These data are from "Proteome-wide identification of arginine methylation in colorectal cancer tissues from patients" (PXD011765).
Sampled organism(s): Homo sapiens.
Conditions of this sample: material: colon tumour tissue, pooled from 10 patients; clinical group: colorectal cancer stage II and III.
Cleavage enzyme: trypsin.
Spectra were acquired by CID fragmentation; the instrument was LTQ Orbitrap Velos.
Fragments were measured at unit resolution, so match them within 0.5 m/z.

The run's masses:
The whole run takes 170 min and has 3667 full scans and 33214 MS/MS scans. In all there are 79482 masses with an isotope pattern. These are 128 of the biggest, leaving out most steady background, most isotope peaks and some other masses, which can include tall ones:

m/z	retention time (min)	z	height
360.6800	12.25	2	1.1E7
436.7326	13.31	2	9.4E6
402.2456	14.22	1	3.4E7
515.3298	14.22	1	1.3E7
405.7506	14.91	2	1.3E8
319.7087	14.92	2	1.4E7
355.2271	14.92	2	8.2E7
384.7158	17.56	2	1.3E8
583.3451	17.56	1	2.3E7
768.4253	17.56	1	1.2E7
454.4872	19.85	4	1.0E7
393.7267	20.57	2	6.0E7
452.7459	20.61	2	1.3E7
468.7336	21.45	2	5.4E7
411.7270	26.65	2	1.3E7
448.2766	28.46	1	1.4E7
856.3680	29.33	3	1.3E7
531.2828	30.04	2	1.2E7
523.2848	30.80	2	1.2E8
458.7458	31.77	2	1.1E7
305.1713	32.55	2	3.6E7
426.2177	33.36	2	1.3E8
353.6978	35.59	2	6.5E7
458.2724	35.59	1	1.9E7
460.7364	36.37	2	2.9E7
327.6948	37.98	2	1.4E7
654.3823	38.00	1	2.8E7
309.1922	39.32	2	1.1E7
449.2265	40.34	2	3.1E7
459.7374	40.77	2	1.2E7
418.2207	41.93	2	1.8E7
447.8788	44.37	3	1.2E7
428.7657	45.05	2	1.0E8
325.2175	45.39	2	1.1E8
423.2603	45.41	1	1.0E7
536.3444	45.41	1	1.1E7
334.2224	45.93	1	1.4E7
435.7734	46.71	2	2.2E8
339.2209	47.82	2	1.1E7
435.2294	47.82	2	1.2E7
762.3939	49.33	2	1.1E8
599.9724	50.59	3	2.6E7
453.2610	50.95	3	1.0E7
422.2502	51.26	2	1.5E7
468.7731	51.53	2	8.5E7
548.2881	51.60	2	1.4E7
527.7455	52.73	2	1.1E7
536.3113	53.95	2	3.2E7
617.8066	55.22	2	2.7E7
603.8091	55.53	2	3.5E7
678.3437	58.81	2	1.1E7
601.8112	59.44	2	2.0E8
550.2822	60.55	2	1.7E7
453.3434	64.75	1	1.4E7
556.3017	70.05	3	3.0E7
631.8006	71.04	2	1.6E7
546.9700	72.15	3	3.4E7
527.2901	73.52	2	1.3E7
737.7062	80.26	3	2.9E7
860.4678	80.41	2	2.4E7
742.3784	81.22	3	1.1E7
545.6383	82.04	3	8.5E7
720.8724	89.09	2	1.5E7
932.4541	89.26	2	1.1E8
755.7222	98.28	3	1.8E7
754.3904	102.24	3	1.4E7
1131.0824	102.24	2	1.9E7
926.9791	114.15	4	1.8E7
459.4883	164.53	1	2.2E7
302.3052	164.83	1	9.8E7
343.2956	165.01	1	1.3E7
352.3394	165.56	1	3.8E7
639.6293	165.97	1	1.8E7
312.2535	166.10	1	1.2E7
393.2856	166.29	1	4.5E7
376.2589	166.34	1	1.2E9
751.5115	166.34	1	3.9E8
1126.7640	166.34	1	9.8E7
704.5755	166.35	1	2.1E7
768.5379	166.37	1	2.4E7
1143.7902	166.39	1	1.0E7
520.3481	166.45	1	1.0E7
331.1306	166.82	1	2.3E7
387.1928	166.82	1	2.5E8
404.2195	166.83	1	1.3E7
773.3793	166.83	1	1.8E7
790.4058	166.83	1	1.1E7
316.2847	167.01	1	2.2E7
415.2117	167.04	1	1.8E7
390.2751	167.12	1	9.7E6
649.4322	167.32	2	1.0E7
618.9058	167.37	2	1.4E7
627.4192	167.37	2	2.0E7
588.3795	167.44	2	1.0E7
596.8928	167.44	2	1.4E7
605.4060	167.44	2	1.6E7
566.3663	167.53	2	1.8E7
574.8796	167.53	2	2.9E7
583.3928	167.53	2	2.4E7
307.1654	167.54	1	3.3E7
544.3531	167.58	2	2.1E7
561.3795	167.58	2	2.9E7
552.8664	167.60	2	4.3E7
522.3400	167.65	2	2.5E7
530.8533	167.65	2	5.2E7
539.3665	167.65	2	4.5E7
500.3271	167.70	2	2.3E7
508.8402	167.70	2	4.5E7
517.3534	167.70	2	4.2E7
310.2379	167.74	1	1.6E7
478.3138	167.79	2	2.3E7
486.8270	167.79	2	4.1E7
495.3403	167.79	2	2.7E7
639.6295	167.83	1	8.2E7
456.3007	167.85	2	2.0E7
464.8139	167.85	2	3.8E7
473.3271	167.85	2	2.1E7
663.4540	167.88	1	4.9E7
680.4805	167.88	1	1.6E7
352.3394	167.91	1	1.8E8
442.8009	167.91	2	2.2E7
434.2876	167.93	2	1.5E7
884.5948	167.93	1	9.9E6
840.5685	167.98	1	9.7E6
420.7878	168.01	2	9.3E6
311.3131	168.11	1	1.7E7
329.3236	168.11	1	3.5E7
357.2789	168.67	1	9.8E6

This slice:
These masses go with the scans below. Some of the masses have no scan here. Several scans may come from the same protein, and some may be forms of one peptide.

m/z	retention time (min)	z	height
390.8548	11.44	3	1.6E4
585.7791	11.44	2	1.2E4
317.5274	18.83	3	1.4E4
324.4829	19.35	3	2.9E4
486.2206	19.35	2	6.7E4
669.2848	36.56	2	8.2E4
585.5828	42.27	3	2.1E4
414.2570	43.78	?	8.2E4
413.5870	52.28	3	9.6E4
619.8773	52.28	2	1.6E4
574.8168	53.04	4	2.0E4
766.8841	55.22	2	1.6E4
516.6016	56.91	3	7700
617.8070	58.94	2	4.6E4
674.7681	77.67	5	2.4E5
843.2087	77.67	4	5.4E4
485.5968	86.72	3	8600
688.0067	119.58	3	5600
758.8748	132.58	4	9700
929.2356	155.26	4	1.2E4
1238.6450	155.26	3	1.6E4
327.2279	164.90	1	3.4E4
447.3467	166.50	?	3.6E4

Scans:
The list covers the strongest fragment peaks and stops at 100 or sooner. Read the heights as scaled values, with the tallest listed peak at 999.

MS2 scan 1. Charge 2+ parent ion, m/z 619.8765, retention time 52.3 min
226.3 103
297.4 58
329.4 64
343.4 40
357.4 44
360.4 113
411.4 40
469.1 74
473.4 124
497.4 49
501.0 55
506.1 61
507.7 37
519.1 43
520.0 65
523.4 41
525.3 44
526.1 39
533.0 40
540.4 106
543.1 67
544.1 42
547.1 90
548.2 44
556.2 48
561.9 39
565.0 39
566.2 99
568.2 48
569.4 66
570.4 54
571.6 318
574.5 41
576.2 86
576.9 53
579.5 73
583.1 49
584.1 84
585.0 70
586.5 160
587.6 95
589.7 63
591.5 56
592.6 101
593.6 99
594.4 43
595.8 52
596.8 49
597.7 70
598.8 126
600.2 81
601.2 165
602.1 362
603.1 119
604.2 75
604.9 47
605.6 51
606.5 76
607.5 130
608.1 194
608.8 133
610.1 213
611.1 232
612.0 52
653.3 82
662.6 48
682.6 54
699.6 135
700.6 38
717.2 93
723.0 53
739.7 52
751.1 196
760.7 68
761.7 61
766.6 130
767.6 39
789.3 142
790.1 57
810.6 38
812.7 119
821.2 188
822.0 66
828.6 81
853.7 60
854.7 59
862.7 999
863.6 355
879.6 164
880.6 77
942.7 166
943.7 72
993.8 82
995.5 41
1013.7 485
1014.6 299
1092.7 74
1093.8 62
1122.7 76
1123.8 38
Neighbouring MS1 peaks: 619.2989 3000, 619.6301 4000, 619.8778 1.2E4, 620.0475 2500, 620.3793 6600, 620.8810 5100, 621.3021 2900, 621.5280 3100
Peptide call: PKANELLINVK - 99%
Fragment matches:
- b2, 226.3
- b3, 297.4
- y3, 360.4
- b4, 411.4
- y4, 473.4
- b5-NH3, 523.4
- b5, 540.4
- b10^2+, 547.1
- y10^2+, 571.6
- y5, 586.5
- precursor-H2O^2+, 611.1
- b6, 653.3
- y6, 699.6
- y6 isotope, 700.6
- b7, 766.6
- b7 isotope, 767.6
- y7-H2O, 810.6
- y7, 828.6
- b8, 879.6
- b8 isotope, 880.6
- y8, 942.7
- y8 isotope, 943.7
- b9, 993.8
- y9, 1013.7
- y9 isotope, 1014.6
- b10, 1092.7
- b10 isotope, 1093.8

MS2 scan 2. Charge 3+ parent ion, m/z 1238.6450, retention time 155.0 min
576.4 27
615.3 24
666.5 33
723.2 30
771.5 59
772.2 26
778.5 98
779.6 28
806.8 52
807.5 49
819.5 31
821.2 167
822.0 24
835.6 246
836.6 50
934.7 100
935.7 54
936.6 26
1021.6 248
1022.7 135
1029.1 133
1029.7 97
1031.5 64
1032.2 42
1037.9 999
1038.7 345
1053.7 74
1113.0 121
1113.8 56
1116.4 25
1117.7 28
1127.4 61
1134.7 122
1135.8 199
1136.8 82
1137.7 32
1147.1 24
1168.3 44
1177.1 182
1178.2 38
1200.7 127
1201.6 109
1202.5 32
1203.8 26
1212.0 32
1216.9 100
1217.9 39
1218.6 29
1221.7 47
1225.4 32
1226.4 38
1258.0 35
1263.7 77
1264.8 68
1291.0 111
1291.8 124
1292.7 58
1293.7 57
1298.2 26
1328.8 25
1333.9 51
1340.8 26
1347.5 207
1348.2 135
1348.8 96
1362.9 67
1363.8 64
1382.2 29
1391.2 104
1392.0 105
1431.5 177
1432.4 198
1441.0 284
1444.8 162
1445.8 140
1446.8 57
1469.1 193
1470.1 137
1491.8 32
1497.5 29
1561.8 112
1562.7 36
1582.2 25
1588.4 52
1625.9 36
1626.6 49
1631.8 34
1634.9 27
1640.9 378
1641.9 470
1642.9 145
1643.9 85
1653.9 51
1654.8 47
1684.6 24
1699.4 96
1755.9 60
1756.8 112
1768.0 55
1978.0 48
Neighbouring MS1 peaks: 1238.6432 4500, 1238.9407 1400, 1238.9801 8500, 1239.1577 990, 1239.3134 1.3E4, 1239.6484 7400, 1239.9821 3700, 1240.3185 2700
Peptide call: GGAYPPR[Dimethyl]YFYPFPVPPLLYQVELSVGGQQFNGK - 70%; something else - 30%
Fragment matches:
- y5-NH3, 576.4
- b13^2+, 771.5
- y7, 778.5
- y7 isotope, 779.6
- b14^2+, 821.2
- y8, 835.6
- y8 isotope, 836.6
- y9, 934.7
- y9 isotope, 935.7
- y10, 1021.6
- y10 isotope, 1022.7
- y19^2+, 1037.9
- b19^2+, 1113.0
- y11-NH3, 1117.7
- y11, 1134.7
- y21^2+, 1135.8
- y30^3+ or b20^2+, 1177.1
- b10, 1200.7
- b10 isotope, 1201.6
- b21^2+, 1226.4
- y23^2+, 1258.0
- y12, 1263.7
- y12 isotope, 1264.8
- b22^2+, 1291.0
- b23^2+, 1347.5
- y13, 1362.9
- y13 isotope, 1363.8
- b24^2+, 1391.2
- b25-H2O^2+, 1431.5
- b12, 1444.8
- b12 isotope, 1445.8
- b26^2+, 1469.1
- b27^2+, 1497.5
- b28^2+, 1561.8
- y28^2+, 1634.9
- b14, 1640.9
- b14 isotope, 1641.9
- y15, 1653.9
- y15 isotope, 1654.8

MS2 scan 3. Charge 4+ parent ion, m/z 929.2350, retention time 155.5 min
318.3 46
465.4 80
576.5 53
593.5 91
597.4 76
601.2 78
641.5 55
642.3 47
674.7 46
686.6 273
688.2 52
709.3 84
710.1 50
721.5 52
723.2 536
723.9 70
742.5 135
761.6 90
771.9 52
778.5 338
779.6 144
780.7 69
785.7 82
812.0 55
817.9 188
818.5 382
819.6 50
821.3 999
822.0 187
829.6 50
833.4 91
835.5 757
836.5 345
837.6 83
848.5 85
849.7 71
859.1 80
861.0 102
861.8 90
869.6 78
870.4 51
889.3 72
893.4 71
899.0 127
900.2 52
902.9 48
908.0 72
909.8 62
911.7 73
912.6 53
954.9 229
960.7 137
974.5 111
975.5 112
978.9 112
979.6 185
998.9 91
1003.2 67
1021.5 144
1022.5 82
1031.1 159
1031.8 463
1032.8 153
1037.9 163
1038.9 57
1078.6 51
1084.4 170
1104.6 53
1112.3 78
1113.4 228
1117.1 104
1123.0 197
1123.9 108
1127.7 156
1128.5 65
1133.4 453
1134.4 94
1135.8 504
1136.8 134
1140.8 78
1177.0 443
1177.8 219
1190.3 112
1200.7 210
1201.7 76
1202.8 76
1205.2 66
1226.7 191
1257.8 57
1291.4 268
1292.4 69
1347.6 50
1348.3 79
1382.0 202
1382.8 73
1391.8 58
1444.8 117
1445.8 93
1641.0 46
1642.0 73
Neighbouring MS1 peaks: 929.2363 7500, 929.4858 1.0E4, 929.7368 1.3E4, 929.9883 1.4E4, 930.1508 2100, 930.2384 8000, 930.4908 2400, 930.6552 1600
Peptide call: GGAYPPR[Dimethyl]YFYPFPVPPLLYQVELSVGGQQFNGK - 75%; something else - 25%
Fragment matches:
- y3, 318.3
- y4, 465.4
- y5, 593.5
- y6, 721.5
- b12^2+, 723.2
- y7, 778.5
- y7 isotope, 779.6
- y8-NH3, 818.5
- y8-NH3 isotope, 819.6
- b14^2+, 821.3
- y8, 835.5
- y8 isotope, 836.5
- b15^2+, 869.6
- b17^2+, 974.5
- y10, 1021.5
- y10 isotope, 1022.5
- b18^2+, 1031.1
- y19^2+, 1037.9
- y29^3+, 1123.0
- y21^2+, 1135.8
- b20^2+, 1177.0
- b10, 1200.7
- b10 isotope, 1201.7
- y23^2+, 1257.8
- b23^2+, 1347.6
- b24-H2O^2+, 1382.0
- b12, 1444.8
- b12 isotope, 1445.8
- b14, 1641.0

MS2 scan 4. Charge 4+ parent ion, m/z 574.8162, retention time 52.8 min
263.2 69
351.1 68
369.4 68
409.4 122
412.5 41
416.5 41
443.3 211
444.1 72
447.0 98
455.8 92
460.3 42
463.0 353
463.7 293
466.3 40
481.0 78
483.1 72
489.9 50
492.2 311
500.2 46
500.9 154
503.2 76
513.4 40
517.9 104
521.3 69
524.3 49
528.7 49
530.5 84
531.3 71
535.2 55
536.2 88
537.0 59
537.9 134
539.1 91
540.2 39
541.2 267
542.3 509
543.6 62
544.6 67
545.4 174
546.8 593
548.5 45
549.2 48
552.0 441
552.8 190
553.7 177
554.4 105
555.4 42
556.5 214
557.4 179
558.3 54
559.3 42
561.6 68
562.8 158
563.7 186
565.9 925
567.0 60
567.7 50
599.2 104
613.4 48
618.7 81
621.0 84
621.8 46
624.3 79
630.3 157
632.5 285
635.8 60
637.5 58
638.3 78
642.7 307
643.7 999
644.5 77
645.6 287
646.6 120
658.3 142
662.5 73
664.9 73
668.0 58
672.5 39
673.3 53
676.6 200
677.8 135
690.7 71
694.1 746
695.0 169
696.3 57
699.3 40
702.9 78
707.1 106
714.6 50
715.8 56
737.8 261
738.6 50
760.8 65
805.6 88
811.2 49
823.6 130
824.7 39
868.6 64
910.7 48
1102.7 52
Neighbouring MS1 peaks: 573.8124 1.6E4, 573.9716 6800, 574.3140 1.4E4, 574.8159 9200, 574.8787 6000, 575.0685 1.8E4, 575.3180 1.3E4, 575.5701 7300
Peptide call: LPGTPPLFSPPPR[Dimethyl]HHLDPHR - 75%; something else - 25%
Fragment matches:
- y3, 409.4
- y11^3+, 463.0
- b5, 466.3
- y12^3+, 492.2
- y4, 524.3
- y13^3+, 541.2
- b6-H2O, 545.4
- b17^3+, 630.3
- y16^3+, 643.7
- y10^2+, 645.6
- b7-H2O, 658.3
- y11^2+, 694.1
- y12^2+, 737.8
- b8, 823.6
- b8 isotope, 824.7

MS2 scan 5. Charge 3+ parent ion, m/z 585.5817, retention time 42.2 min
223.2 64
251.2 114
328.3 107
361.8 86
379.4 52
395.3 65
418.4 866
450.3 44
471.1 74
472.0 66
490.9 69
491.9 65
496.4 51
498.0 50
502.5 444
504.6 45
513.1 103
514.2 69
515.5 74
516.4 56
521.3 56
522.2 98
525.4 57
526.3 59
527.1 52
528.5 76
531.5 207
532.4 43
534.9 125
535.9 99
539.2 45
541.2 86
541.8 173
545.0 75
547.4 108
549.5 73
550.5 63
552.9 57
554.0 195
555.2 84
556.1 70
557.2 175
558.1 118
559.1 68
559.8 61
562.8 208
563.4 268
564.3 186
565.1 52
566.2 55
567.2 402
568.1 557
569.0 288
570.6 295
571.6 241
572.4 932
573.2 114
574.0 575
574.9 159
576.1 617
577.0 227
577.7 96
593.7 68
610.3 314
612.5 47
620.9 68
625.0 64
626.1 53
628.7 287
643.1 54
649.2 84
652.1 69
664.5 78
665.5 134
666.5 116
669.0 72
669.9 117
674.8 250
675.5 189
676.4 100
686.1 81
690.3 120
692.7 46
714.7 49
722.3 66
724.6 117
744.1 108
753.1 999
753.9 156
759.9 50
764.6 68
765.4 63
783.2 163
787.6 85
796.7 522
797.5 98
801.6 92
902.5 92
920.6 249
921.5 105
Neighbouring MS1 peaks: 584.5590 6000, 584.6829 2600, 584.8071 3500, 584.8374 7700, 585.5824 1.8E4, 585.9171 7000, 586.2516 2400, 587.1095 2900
Peptide call: YSGVC[Carbamidomethyl]HTDLHAWHGD - 99%
Fragment matches:
- a2, 223.2
- b2, 251.2
- y3, 328.3
- y6^2+, 361.8
- y7^2+, 418.4
- y13^3+, 502.5
- y9^2+, 526.3
- y14^3+, 531.5
- b5, 567.2
- y11^2+, 674.8
- y6, 722.3
- y12^2+, 724.6
- y13^2+, 753.1
- b13^2+, 783.2
- y14^2+, 796.7

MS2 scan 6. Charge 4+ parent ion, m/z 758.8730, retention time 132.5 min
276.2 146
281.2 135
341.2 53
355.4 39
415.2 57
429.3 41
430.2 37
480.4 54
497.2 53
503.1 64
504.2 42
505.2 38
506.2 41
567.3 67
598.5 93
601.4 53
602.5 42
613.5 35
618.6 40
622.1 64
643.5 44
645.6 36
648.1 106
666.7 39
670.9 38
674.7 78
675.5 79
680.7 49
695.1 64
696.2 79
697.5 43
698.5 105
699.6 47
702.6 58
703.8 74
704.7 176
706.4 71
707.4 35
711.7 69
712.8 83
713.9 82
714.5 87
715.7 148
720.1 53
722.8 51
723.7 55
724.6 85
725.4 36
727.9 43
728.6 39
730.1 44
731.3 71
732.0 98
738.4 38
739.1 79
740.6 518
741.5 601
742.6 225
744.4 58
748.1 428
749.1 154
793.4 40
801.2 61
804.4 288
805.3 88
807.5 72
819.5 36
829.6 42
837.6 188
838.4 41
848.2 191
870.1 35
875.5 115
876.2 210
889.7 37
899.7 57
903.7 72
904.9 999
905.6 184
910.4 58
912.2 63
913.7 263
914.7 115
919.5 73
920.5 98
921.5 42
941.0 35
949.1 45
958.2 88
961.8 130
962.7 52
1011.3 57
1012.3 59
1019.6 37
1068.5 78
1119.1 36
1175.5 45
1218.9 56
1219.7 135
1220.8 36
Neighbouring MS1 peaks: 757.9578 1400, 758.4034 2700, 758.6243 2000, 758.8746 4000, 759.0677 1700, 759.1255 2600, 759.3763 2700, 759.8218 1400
Peptide call: C[Carbamidomethyl]C[Carbamidomethyl]SDVFNQVVKSISIVGSYVGNRADTR selected as M+1 - 45%; C[Carbamidomethyl]C[Carbamidomethyl]SDVFN[Deamidated]QVVKSISIVGSYVGNRADTR - 20%; C[Carbamidomethyl]C[Carbamidomethyl]SDVFNQ[Deamidated]VVKSISIVGSYVGNRADTR - 15%; something else - 20%
Fragment matches for the leading candidate:
- y2, 276.2
- y11^2+, 598.5
- b5, 622.1
- y12^2+, 648.1
- y13^2+, 704.7
- b12^2+, 712.8
- y14^2+, 748.1
- y16^2+, 848.2
- y25^3+, 904.9
- y26^3+, 958.2
- y18^2+, 961.8

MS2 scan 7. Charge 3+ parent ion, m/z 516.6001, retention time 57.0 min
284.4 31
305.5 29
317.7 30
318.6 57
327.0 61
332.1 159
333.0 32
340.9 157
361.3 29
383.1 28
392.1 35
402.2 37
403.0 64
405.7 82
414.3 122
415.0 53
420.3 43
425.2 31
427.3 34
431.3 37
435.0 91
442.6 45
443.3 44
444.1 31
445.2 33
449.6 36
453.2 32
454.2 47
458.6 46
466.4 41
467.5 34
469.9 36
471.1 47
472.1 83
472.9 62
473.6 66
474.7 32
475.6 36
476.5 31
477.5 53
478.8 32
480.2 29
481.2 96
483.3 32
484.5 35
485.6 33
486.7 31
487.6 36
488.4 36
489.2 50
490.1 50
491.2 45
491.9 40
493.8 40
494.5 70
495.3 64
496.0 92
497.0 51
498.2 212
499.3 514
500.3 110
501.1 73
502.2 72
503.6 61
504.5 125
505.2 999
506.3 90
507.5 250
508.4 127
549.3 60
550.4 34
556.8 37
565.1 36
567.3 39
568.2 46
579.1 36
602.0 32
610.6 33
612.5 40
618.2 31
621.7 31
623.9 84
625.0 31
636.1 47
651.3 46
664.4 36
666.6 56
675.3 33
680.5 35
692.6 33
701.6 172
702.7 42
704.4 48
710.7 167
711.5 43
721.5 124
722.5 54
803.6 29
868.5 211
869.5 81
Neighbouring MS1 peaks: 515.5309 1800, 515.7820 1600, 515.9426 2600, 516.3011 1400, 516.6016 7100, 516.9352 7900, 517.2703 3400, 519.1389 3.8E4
Peptide call: KSLHTLFGDELC[Carbamidomethyl]K - 99%
Fragment matches:
- b6^2+, 340.9
- b7^2+, 414.3
- y3, 420.3
- y7^2+, 435.0
- b4, 466.4
- b5, 567.3
- b12^2+ or y12-H2O^2+, 701.6
- y12^2+, 710.7
- y6, 721.5
- y6 isotope, 722.5
- y7, 868.5
- y7 isotope, 869.5

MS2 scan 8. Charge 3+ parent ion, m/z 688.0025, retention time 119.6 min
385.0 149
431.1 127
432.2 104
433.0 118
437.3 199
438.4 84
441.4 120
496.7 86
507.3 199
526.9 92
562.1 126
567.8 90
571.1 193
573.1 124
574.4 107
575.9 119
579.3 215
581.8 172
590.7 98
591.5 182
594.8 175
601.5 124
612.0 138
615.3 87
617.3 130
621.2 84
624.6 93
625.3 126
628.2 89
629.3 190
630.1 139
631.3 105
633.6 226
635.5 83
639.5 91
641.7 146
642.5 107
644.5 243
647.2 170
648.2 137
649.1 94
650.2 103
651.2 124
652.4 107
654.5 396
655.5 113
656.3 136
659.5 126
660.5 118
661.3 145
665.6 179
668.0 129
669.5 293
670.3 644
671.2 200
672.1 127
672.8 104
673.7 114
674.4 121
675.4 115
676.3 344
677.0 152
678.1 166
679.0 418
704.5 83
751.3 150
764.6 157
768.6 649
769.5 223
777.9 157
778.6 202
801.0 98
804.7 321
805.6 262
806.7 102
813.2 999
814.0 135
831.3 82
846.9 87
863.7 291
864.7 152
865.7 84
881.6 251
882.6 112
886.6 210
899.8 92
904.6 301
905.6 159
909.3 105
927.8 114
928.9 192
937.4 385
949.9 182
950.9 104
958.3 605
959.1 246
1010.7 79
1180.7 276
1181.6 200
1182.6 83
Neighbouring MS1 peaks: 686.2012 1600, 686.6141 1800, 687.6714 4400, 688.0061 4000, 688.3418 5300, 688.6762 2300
Peptide call: TSFTPVGDVFELNFM[Oxidation]NVK selected as M+1 - 70%; TSFTPVGDVFELN[Deamidated]FM[Oxidation]NVK - 5%; something else - 25%
A deamidated peptide is hard to tell from a heavier isotope of the unmodified one.
Fragment matches for the leading candidate:
- b4, 437.3
- b6, 633.6
- y5, 654.5
- y5 isotope, 655.5
- b13^2+, 704.5
- y13^2+, 764.6
- y6, 768.6
- y6 isotope, 769.5
- y14^2+, 813.2
- y15^2+, 863.7
- y7, 881.6
- y7 isotope, 882.6
- b9, 904.6
- b9 isotope, 905.6
- y16^2+, 937.4
- b17^2+, 958.3
- y8, 1010.7
- b11, 1180.7
- b11 isotope, 1181.6

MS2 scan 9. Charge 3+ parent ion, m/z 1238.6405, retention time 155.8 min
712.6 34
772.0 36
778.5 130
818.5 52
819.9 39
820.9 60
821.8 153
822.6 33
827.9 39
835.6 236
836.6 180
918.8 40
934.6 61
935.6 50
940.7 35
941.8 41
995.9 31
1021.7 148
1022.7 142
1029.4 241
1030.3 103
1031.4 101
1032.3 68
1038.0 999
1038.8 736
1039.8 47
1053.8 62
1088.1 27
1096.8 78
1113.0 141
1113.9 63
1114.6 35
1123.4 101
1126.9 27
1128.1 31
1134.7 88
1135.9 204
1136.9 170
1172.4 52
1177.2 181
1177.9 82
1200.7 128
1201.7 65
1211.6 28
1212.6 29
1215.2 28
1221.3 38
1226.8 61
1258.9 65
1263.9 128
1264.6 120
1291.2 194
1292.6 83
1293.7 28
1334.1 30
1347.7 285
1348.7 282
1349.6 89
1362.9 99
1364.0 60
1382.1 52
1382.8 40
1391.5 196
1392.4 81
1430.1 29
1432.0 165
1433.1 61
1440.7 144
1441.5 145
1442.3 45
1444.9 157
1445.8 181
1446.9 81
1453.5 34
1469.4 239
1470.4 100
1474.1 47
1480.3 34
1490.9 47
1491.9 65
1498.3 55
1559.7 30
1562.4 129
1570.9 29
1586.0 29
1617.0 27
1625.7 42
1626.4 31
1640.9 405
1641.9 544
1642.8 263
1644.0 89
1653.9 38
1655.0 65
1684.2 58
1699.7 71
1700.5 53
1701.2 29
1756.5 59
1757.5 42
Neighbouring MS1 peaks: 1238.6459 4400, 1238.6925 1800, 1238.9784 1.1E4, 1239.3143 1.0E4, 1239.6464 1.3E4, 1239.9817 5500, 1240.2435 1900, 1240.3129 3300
Peptide call: GGAYPPR[Dimethyl]YFYPFPVPPLLYQVELSVGGQQFNGK - 60%; something else - 40%
Fragment matches:
- y7, 778.5
- y8, 835.6
- y9, 934.6
- y17^2+, 940.7
- y10, 1021.7
- y19^2+, 1038.0
- b19^2+, 1113.0
- y11, 1134.7
- y21^2+, 1135.9
- b10, 1200.7
- b10 isotope, 1201.7
- y12, 1263.9
- b23^2+, 1347.7
- y13, 1362.9
- y13 isotope, 1364.0
- b25^2+, 1440.7
- b12, 1444.9
- y14, 1490.9
- b14, 1640.9
- y15, 1653.9

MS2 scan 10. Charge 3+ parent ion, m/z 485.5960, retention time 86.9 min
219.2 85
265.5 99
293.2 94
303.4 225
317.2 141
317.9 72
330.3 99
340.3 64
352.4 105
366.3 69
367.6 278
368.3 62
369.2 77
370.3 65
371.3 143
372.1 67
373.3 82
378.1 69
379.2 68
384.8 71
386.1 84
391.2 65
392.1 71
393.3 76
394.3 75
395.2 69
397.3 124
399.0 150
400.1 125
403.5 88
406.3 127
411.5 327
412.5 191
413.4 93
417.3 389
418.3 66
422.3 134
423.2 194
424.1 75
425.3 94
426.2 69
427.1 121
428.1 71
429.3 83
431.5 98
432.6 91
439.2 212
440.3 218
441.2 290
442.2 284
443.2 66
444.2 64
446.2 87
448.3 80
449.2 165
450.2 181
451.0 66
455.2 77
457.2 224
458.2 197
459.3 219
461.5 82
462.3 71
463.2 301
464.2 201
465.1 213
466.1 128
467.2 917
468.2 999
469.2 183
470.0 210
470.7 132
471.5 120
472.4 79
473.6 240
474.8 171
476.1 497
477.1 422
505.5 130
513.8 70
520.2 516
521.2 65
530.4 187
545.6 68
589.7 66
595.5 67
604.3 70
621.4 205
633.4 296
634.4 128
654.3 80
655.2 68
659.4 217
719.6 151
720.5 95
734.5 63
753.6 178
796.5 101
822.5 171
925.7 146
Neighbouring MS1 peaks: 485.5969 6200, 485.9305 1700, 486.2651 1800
Peptide call: ER[Methyl]TEEHKDLRK - 75%; ERTE[Methyl]EHKDLRK - 10%; something else - 15%
The site of the modification is ambiguous.
Fragment matches for the leading candidate:
- y2, 303.4
- b5^2+ or y5^2+, 330.3
- a3, 373.3
- y6^2+ or b6^2+, 399.0
- y7^2+ or b7^2+, 463.2
- b8^2+, 520.2
- b4, 530.4
- b5 or y5, 659.4
- y6 or b6, 796.5
- y7, 925.7

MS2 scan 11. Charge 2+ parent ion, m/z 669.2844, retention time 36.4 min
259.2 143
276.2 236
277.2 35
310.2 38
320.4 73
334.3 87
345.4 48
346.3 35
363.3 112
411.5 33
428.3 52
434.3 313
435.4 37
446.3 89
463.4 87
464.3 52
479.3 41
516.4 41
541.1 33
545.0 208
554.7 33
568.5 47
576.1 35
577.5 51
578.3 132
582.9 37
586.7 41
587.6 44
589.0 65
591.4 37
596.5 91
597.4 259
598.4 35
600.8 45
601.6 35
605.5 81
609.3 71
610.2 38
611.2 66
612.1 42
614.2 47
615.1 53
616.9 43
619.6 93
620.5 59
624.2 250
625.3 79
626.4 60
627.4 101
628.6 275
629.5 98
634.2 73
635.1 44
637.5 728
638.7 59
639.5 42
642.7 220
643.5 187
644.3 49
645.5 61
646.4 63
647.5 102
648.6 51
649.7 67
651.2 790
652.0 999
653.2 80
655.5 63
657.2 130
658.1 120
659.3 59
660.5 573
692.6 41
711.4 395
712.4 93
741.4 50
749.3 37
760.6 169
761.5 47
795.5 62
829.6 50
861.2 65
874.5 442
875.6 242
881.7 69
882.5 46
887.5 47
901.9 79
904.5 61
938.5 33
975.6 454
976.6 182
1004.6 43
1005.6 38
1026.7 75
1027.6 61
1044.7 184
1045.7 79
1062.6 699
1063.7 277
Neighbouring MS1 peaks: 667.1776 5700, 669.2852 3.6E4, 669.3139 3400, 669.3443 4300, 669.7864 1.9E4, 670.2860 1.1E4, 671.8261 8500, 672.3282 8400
Peptide call: M[Oxidation]QSTYNYNMR[Methyl] - 99%
Fragment matches:
- b2-NH3, 259.2
- b2, 276.2
- y2, 320.4
- b3, 363.3
- y3, 434.3
- y3 isotope, 435.4
- b4-H2O, 446.3
- b4, 464.3
- y4, 597.4
- y4 isotope, 598.4
- b5-H2O, 609.3
- b5, 627.4
- precursor-H2O^2+, 660.5
- y5, 711.4
- y5 isotope, 712.4
- b6, 741.4
- y6, 874.5
- y6 isotope, 875.6
- b7-NH3, 887.5
- b7, 904.5
- y7, 975.6
- y7 isotope, 976.6
- y8, 1062.6
- y8 isotope, 1063.7

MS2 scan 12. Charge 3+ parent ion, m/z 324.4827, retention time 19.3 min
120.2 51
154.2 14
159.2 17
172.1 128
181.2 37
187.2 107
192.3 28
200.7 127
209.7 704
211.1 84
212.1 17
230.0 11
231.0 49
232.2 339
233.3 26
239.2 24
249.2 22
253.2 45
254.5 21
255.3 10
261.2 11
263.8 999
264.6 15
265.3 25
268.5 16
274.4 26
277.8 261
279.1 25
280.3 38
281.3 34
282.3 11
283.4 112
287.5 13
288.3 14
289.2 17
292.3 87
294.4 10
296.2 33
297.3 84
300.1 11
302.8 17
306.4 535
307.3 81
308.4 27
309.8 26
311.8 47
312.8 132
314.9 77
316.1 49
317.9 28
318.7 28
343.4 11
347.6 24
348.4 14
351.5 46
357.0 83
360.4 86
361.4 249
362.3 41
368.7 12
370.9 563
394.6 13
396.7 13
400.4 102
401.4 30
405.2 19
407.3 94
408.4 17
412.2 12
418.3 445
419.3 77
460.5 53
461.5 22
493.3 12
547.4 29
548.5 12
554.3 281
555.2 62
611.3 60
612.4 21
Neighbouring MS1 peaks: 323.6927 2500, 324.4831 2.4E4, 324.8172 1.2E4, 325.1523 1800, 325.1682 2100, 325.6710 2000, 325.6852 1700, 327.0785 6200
Peptide call: DHPGFGEGR - 99%
Fragment matches:
- imm(F), 120.2
- y4-H2O^2+, 200.7
- y4^2+, 209.7
- y2, 232.2
- b2, 253.2
- b5^2+, 277.8
- y5^2+, 283.4
- b6-H2O^2+, 297.3
- b6^2+, 306.4
- y6^2+, 311.8
- y7^2+, 360.4
- y3, 361.4
- y3 isotope, 362.3
- b7^2+, 370.9
- b4, 407.3
- b4 isotope, 408.4
- y4, 418.3
- y4 isotope, 419.3
- b5, 554.3
- b5 isotope, 555.2
- b6, 611.3
- b6 isotope, 612.4

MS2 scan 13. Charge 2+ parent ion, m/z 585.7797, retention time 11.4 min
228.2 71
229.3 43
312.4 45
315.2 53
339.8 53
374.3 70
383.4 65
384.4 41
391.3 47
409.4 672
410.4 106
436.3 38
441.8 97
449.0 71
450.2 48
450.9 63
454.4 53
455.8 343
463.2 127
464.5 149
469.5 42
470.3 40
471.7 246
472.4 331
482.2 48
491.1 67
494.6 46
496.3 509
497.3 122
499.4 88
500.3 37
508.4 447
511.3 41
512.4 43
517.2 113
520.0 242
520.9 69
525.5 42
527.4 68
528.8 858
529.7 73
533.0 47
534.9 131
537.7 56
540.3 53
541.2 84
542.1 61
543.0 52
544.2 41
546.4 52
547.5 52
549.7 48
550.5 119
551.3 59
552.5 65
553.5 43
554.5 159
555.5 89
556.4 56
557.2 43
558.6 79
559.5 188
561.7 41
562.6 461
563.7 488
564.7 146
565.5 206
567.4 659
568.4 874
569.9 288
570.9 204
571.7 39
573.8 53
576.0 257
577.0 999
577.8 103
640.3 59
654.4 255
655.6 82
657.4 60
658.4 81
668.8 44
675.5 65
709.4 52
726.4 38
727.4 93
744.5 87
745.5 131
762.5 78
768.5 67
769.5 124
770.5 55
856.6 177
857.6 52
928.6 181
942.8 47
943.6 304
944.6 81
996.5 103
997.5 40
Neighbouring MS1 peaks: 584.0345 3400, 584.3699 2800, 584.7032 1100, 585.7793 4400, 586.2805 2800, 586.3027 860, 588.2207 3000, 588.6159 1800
Peptide call: LNSSN[Deamidated]SASPHR - 95%
Fragment matches:
- b2, 228.2
- y2, 312.4
- b3, 315.2
- a4, 374.3
- y3, 409.4
- y3 isotope, 410.4
- y9^2+, 472.4
- y4, 496.3
- y4 isotope, 497.3
- b5, 517.2
- y5, 567.4
- precursor-H2O^2+, 577.0
- y6, 654.4
- y6 isotope, 655.6
- b7-H2O, 657.4
- b7-NH3, 658.4
- b7, 675.5
- b8-H2O, 744.5
- b8-NH3, 745.5
- b8, 762.5
- y7, 769.5
- y7 isotope, 770.5
- y8, 856.6
- y8 isotope, 857.6
- y9, 943.6
- y9 isotope, 944.6
- b10, 996.5
- b10 isotope, 997.5

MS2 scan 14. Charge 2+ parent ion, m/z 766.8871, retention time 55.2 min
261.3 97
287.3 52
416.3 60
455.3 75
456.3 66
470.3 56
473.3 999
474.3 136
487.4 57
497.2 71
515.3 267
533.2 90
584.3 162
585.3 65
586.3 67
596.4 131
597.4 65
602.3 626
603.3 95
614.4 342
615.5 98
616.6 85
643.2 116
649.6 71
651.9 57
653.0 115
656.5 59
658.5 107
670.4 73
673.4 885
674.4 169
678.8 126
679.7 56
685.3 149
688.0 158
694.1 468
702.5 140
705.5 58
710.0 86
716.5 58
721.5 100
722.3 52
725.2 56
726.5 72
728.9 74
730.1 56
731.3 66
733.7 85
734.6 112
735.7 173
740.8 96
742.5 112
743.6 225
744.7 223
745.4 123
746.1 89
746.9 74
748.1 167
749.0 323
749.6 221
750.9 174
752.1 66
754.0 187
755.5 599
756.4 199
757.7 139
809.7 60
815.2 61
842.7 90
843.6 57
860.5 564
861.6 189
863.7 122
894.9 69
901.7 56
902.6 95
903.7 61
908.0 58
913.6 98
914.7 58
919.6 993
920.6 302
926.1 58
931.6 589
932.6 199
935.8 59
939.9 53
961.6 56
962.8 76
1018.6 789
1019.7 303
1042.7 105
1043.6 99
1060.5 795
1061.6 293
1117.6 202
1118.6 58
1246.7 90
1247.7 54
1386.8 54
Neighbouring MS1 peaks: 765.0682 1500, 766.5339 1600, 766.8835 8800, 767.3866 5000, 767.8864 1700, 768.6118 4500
Peptide call: TGQEVVFVAEPDNK - 99%
Fragment matches:
- y2, 261.3
- b3, 287.3
- b4, 416.3
- y4-H2O, 455.3
- y4, 473.3
- y4 isotope, 474.3
- a5, 487.4
- b5, 515.3
- a6, 586.3
- b6-H2O, 596.4
- y5, 602.3
- y5 isotope, 603.3
- b6, 614.4
- b6 isotope, 615.5
- y6, 673.4
- y6 isotope, 674.4
- y12^2+, 688.0
- y13^2+, 716.5
- y7-NH3, 755.5
- y7-NH3 isotope, 756.4
- b8, 860.5
- b8 isotope, 861.6
- b9-H2O, 913.6
- y8, 919.6
- y8 isotope, 920.6
- b9, 931.6
- b9 isotope, 932.6
- y9, 1018.6
- y9 isotope, 1019.7
- b10-H2O, 1042.7
- b10, 1060.5
- b10 isotope, 1061.6
- y10, 1117.6
- y10 isotope, 1118.6
- y11, 1246.7
- y11 isotope, 1247.7
- b13, 1386.8

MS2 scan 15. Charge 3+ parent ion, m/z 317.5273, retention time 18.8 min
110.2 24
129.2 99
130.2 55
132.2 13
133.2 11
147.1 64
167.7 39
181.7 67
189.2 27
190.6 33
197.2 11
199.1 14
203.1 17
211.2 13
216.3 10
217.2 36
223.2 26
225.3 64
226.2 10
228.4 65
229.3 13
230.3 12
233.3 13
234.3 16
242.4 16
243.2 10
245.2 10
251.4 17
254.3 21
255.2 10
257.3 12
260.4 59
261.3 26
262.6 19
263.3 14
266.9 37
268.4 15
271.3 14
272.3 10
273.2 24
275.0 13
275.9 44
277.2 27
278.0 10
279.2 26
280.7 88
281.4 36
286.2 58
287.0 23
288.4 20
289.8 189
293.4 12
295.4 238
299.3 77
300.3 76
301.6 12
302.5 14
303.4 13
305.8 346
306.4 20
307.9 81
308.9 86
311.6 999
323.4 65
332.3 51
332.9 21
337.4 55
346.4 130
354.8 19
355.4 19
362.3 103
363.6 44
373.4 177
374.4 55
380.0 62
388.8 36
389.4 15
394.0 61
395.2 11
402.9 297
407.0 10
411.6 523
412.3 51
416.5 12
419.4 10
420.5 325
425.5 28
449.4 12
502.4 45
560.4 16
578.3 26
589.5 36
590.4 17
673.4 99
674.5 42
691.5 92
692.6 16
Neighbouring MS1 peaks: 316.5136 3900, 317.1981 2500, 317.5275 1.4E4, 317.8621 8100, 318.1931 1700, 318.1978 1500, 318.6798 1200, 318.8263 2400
Peptide call: QFILSSKK - 80%; something else - 20%
Fragment matches:
- y1-H2O, 129.2
- y1, 147.1
- y4^2+, 225.3
- b5^2+, 295.4
- precursor-H2O^3+, 311.6
- y3, 362.3
- b7^2+ or y7-H2O^2+, 402.9
- y7^2+, 411.6
- b4, 502.4

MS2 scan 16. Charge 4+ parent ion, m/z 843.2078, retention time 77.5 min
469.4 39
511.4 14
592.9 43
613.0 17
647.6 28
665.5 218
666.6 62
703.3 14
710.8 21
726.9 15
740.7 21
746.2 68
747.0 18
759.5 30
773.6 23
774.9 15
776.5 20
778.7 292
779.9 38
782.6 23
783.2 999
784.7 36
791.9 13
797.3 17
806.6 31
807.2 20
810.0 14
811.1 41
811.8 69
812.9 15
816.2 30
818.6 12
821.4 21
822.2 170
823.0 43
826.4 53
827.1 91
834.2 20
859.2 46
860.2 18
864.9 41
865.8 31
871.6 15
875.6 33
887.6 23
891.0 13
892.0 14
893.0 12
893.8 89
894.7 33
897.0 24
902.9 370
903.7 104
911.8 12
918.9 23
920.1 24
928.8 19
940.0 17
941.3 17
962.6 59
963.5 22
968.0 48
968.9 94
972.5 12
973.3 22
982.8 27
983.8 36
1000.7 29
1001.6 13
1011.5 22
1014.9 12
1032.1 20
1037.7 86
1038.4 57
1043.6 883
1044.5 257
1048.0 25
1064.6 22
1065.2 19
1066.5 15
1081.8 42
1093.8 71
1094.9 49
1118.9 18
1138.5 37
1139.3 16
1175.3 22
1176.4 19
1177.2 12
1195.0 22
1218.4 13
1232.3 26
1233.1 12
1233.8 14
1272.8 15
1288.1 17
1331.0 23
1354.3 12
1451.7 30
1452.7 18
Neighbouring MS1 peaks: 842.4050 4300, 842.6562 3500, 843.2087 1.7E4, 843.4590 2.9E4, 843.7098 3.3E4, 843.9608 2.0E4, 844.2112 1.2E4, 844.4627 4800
Peptide call: [Acetyl]-SIPETQKGVIFYESHGKLEYKDIPVPKPK - 95%
Fragment matches:
- y6-H2O, 647.6
- y6, 665.5
- y6 isotope, 666.6
- y7, 778.7
- y14^2+, 806.6
- b7, 826.4
- y8, 893.8
- y8 isotope, 894.7
- b23^3+, 902.9
- y16^2+, 918.9
- y27^3+, 1043.6
- b19^2+, 1093.8
- b20^2+, 1175.3

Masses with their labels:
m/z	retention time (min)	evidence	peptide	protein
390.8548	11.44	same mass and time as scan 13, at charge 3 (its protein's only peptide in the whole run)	LNSSN[Deamidated]SASPHR	RANBP2 (rests on one peptide)
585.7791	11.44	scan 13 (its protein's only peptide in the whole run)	LNSSN[Deamidated]SASPHR	RANBP2 (rests on one peptide)
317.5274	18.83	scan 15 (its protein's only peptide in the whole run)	QFILSSKK (uncertain)	TRBV30, if the peptide is right (rests on one peptide)
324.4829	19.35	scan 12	DHPGFGEGR	BCL11B
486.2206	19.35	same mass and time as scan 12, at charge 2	DHPGFGEGR	BCL11B
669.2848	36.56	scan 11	M[Oxidation]QSTYNYNMR[Methyl]	STAU1
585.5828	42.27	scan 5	YSGVC[Carbamidomethyl]HTDLHAWHGD	ADH1 of Saccharomyces cerevisiae, a contaminant
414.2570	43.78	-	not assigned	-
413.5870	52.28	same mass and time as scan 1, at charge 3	PKANELLINVK	ADH1 of Saccharomyces cerevisiae, a contaminant
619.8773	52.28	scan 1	PKANELLINVK	ADH1 of Saccharomyces cerevisiae, a contaminant
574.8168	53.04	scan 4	LPGTPPLFSPPPR[Dimethyl]HHLDPHR (uncertain)	BCL11B, if the peptide is right
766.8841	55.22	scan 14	TGQEVVFVAEPDNK	RPN2
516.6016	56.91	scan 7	KSLHTLFGDELC[Carbamidomethyl]K	ALB of Bos taurus, a contaminant
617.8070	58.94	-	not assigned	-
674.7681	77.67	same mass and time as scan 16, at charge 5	[Acetyl]-SIPETQKGVIFYESHGKLEYKDIPVPKPK	ADH1 of Saccharomyces cerevisiae, a contaminant
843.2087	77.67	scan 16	[Acetyl]-SIPETQKGVIFYESHGKLEYKDIPVPKPK	ADH1 of Saccharomyces cerevisiae, a contaminant
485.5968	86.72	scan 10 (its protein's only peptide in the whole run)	ER[Methyl]TEEHKDLRK (site uncertain)	ARHGEF28 (rests on one peptide)
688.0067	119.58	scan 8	TSFTPVGDVFELNFM[Oxidation]NVK selected as M+1 (uncertain)	RPN2, if the peptide is right
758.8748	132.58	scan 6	C[Carbamidomethyl]C[Carbamidomethyl]SDVFNQVVKSISIVGSYVGNRADTR selected as M+1 (only a guess)	ADH1 of Saccharomyces cerevisiae, a contaminant, if the peptide is right
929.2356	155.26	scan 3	GGAYPPR[Dimethyl]YFYPFPVPPLLYQVELSVGGQQFNGK (uncertain)	STAU1, if the peptide is right
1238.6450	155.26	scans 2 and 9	GGAYPPR[Dimethyl]YFYPFPVPPLLYQVELSVGGQQFNGK (uncertain)	STAU1, if the peptide is right
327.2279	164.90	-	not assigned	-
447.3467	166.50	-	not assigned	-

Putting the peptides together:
- Scans 1, 5 and 16: 3 peptides of Alcohol dehydrogenase 1 (ADH1, P00330, Saccharomyces cerevisiae), a common contaminant. These scans cover residues 2-54 of its 348 residues. Scan 6 may belong here too.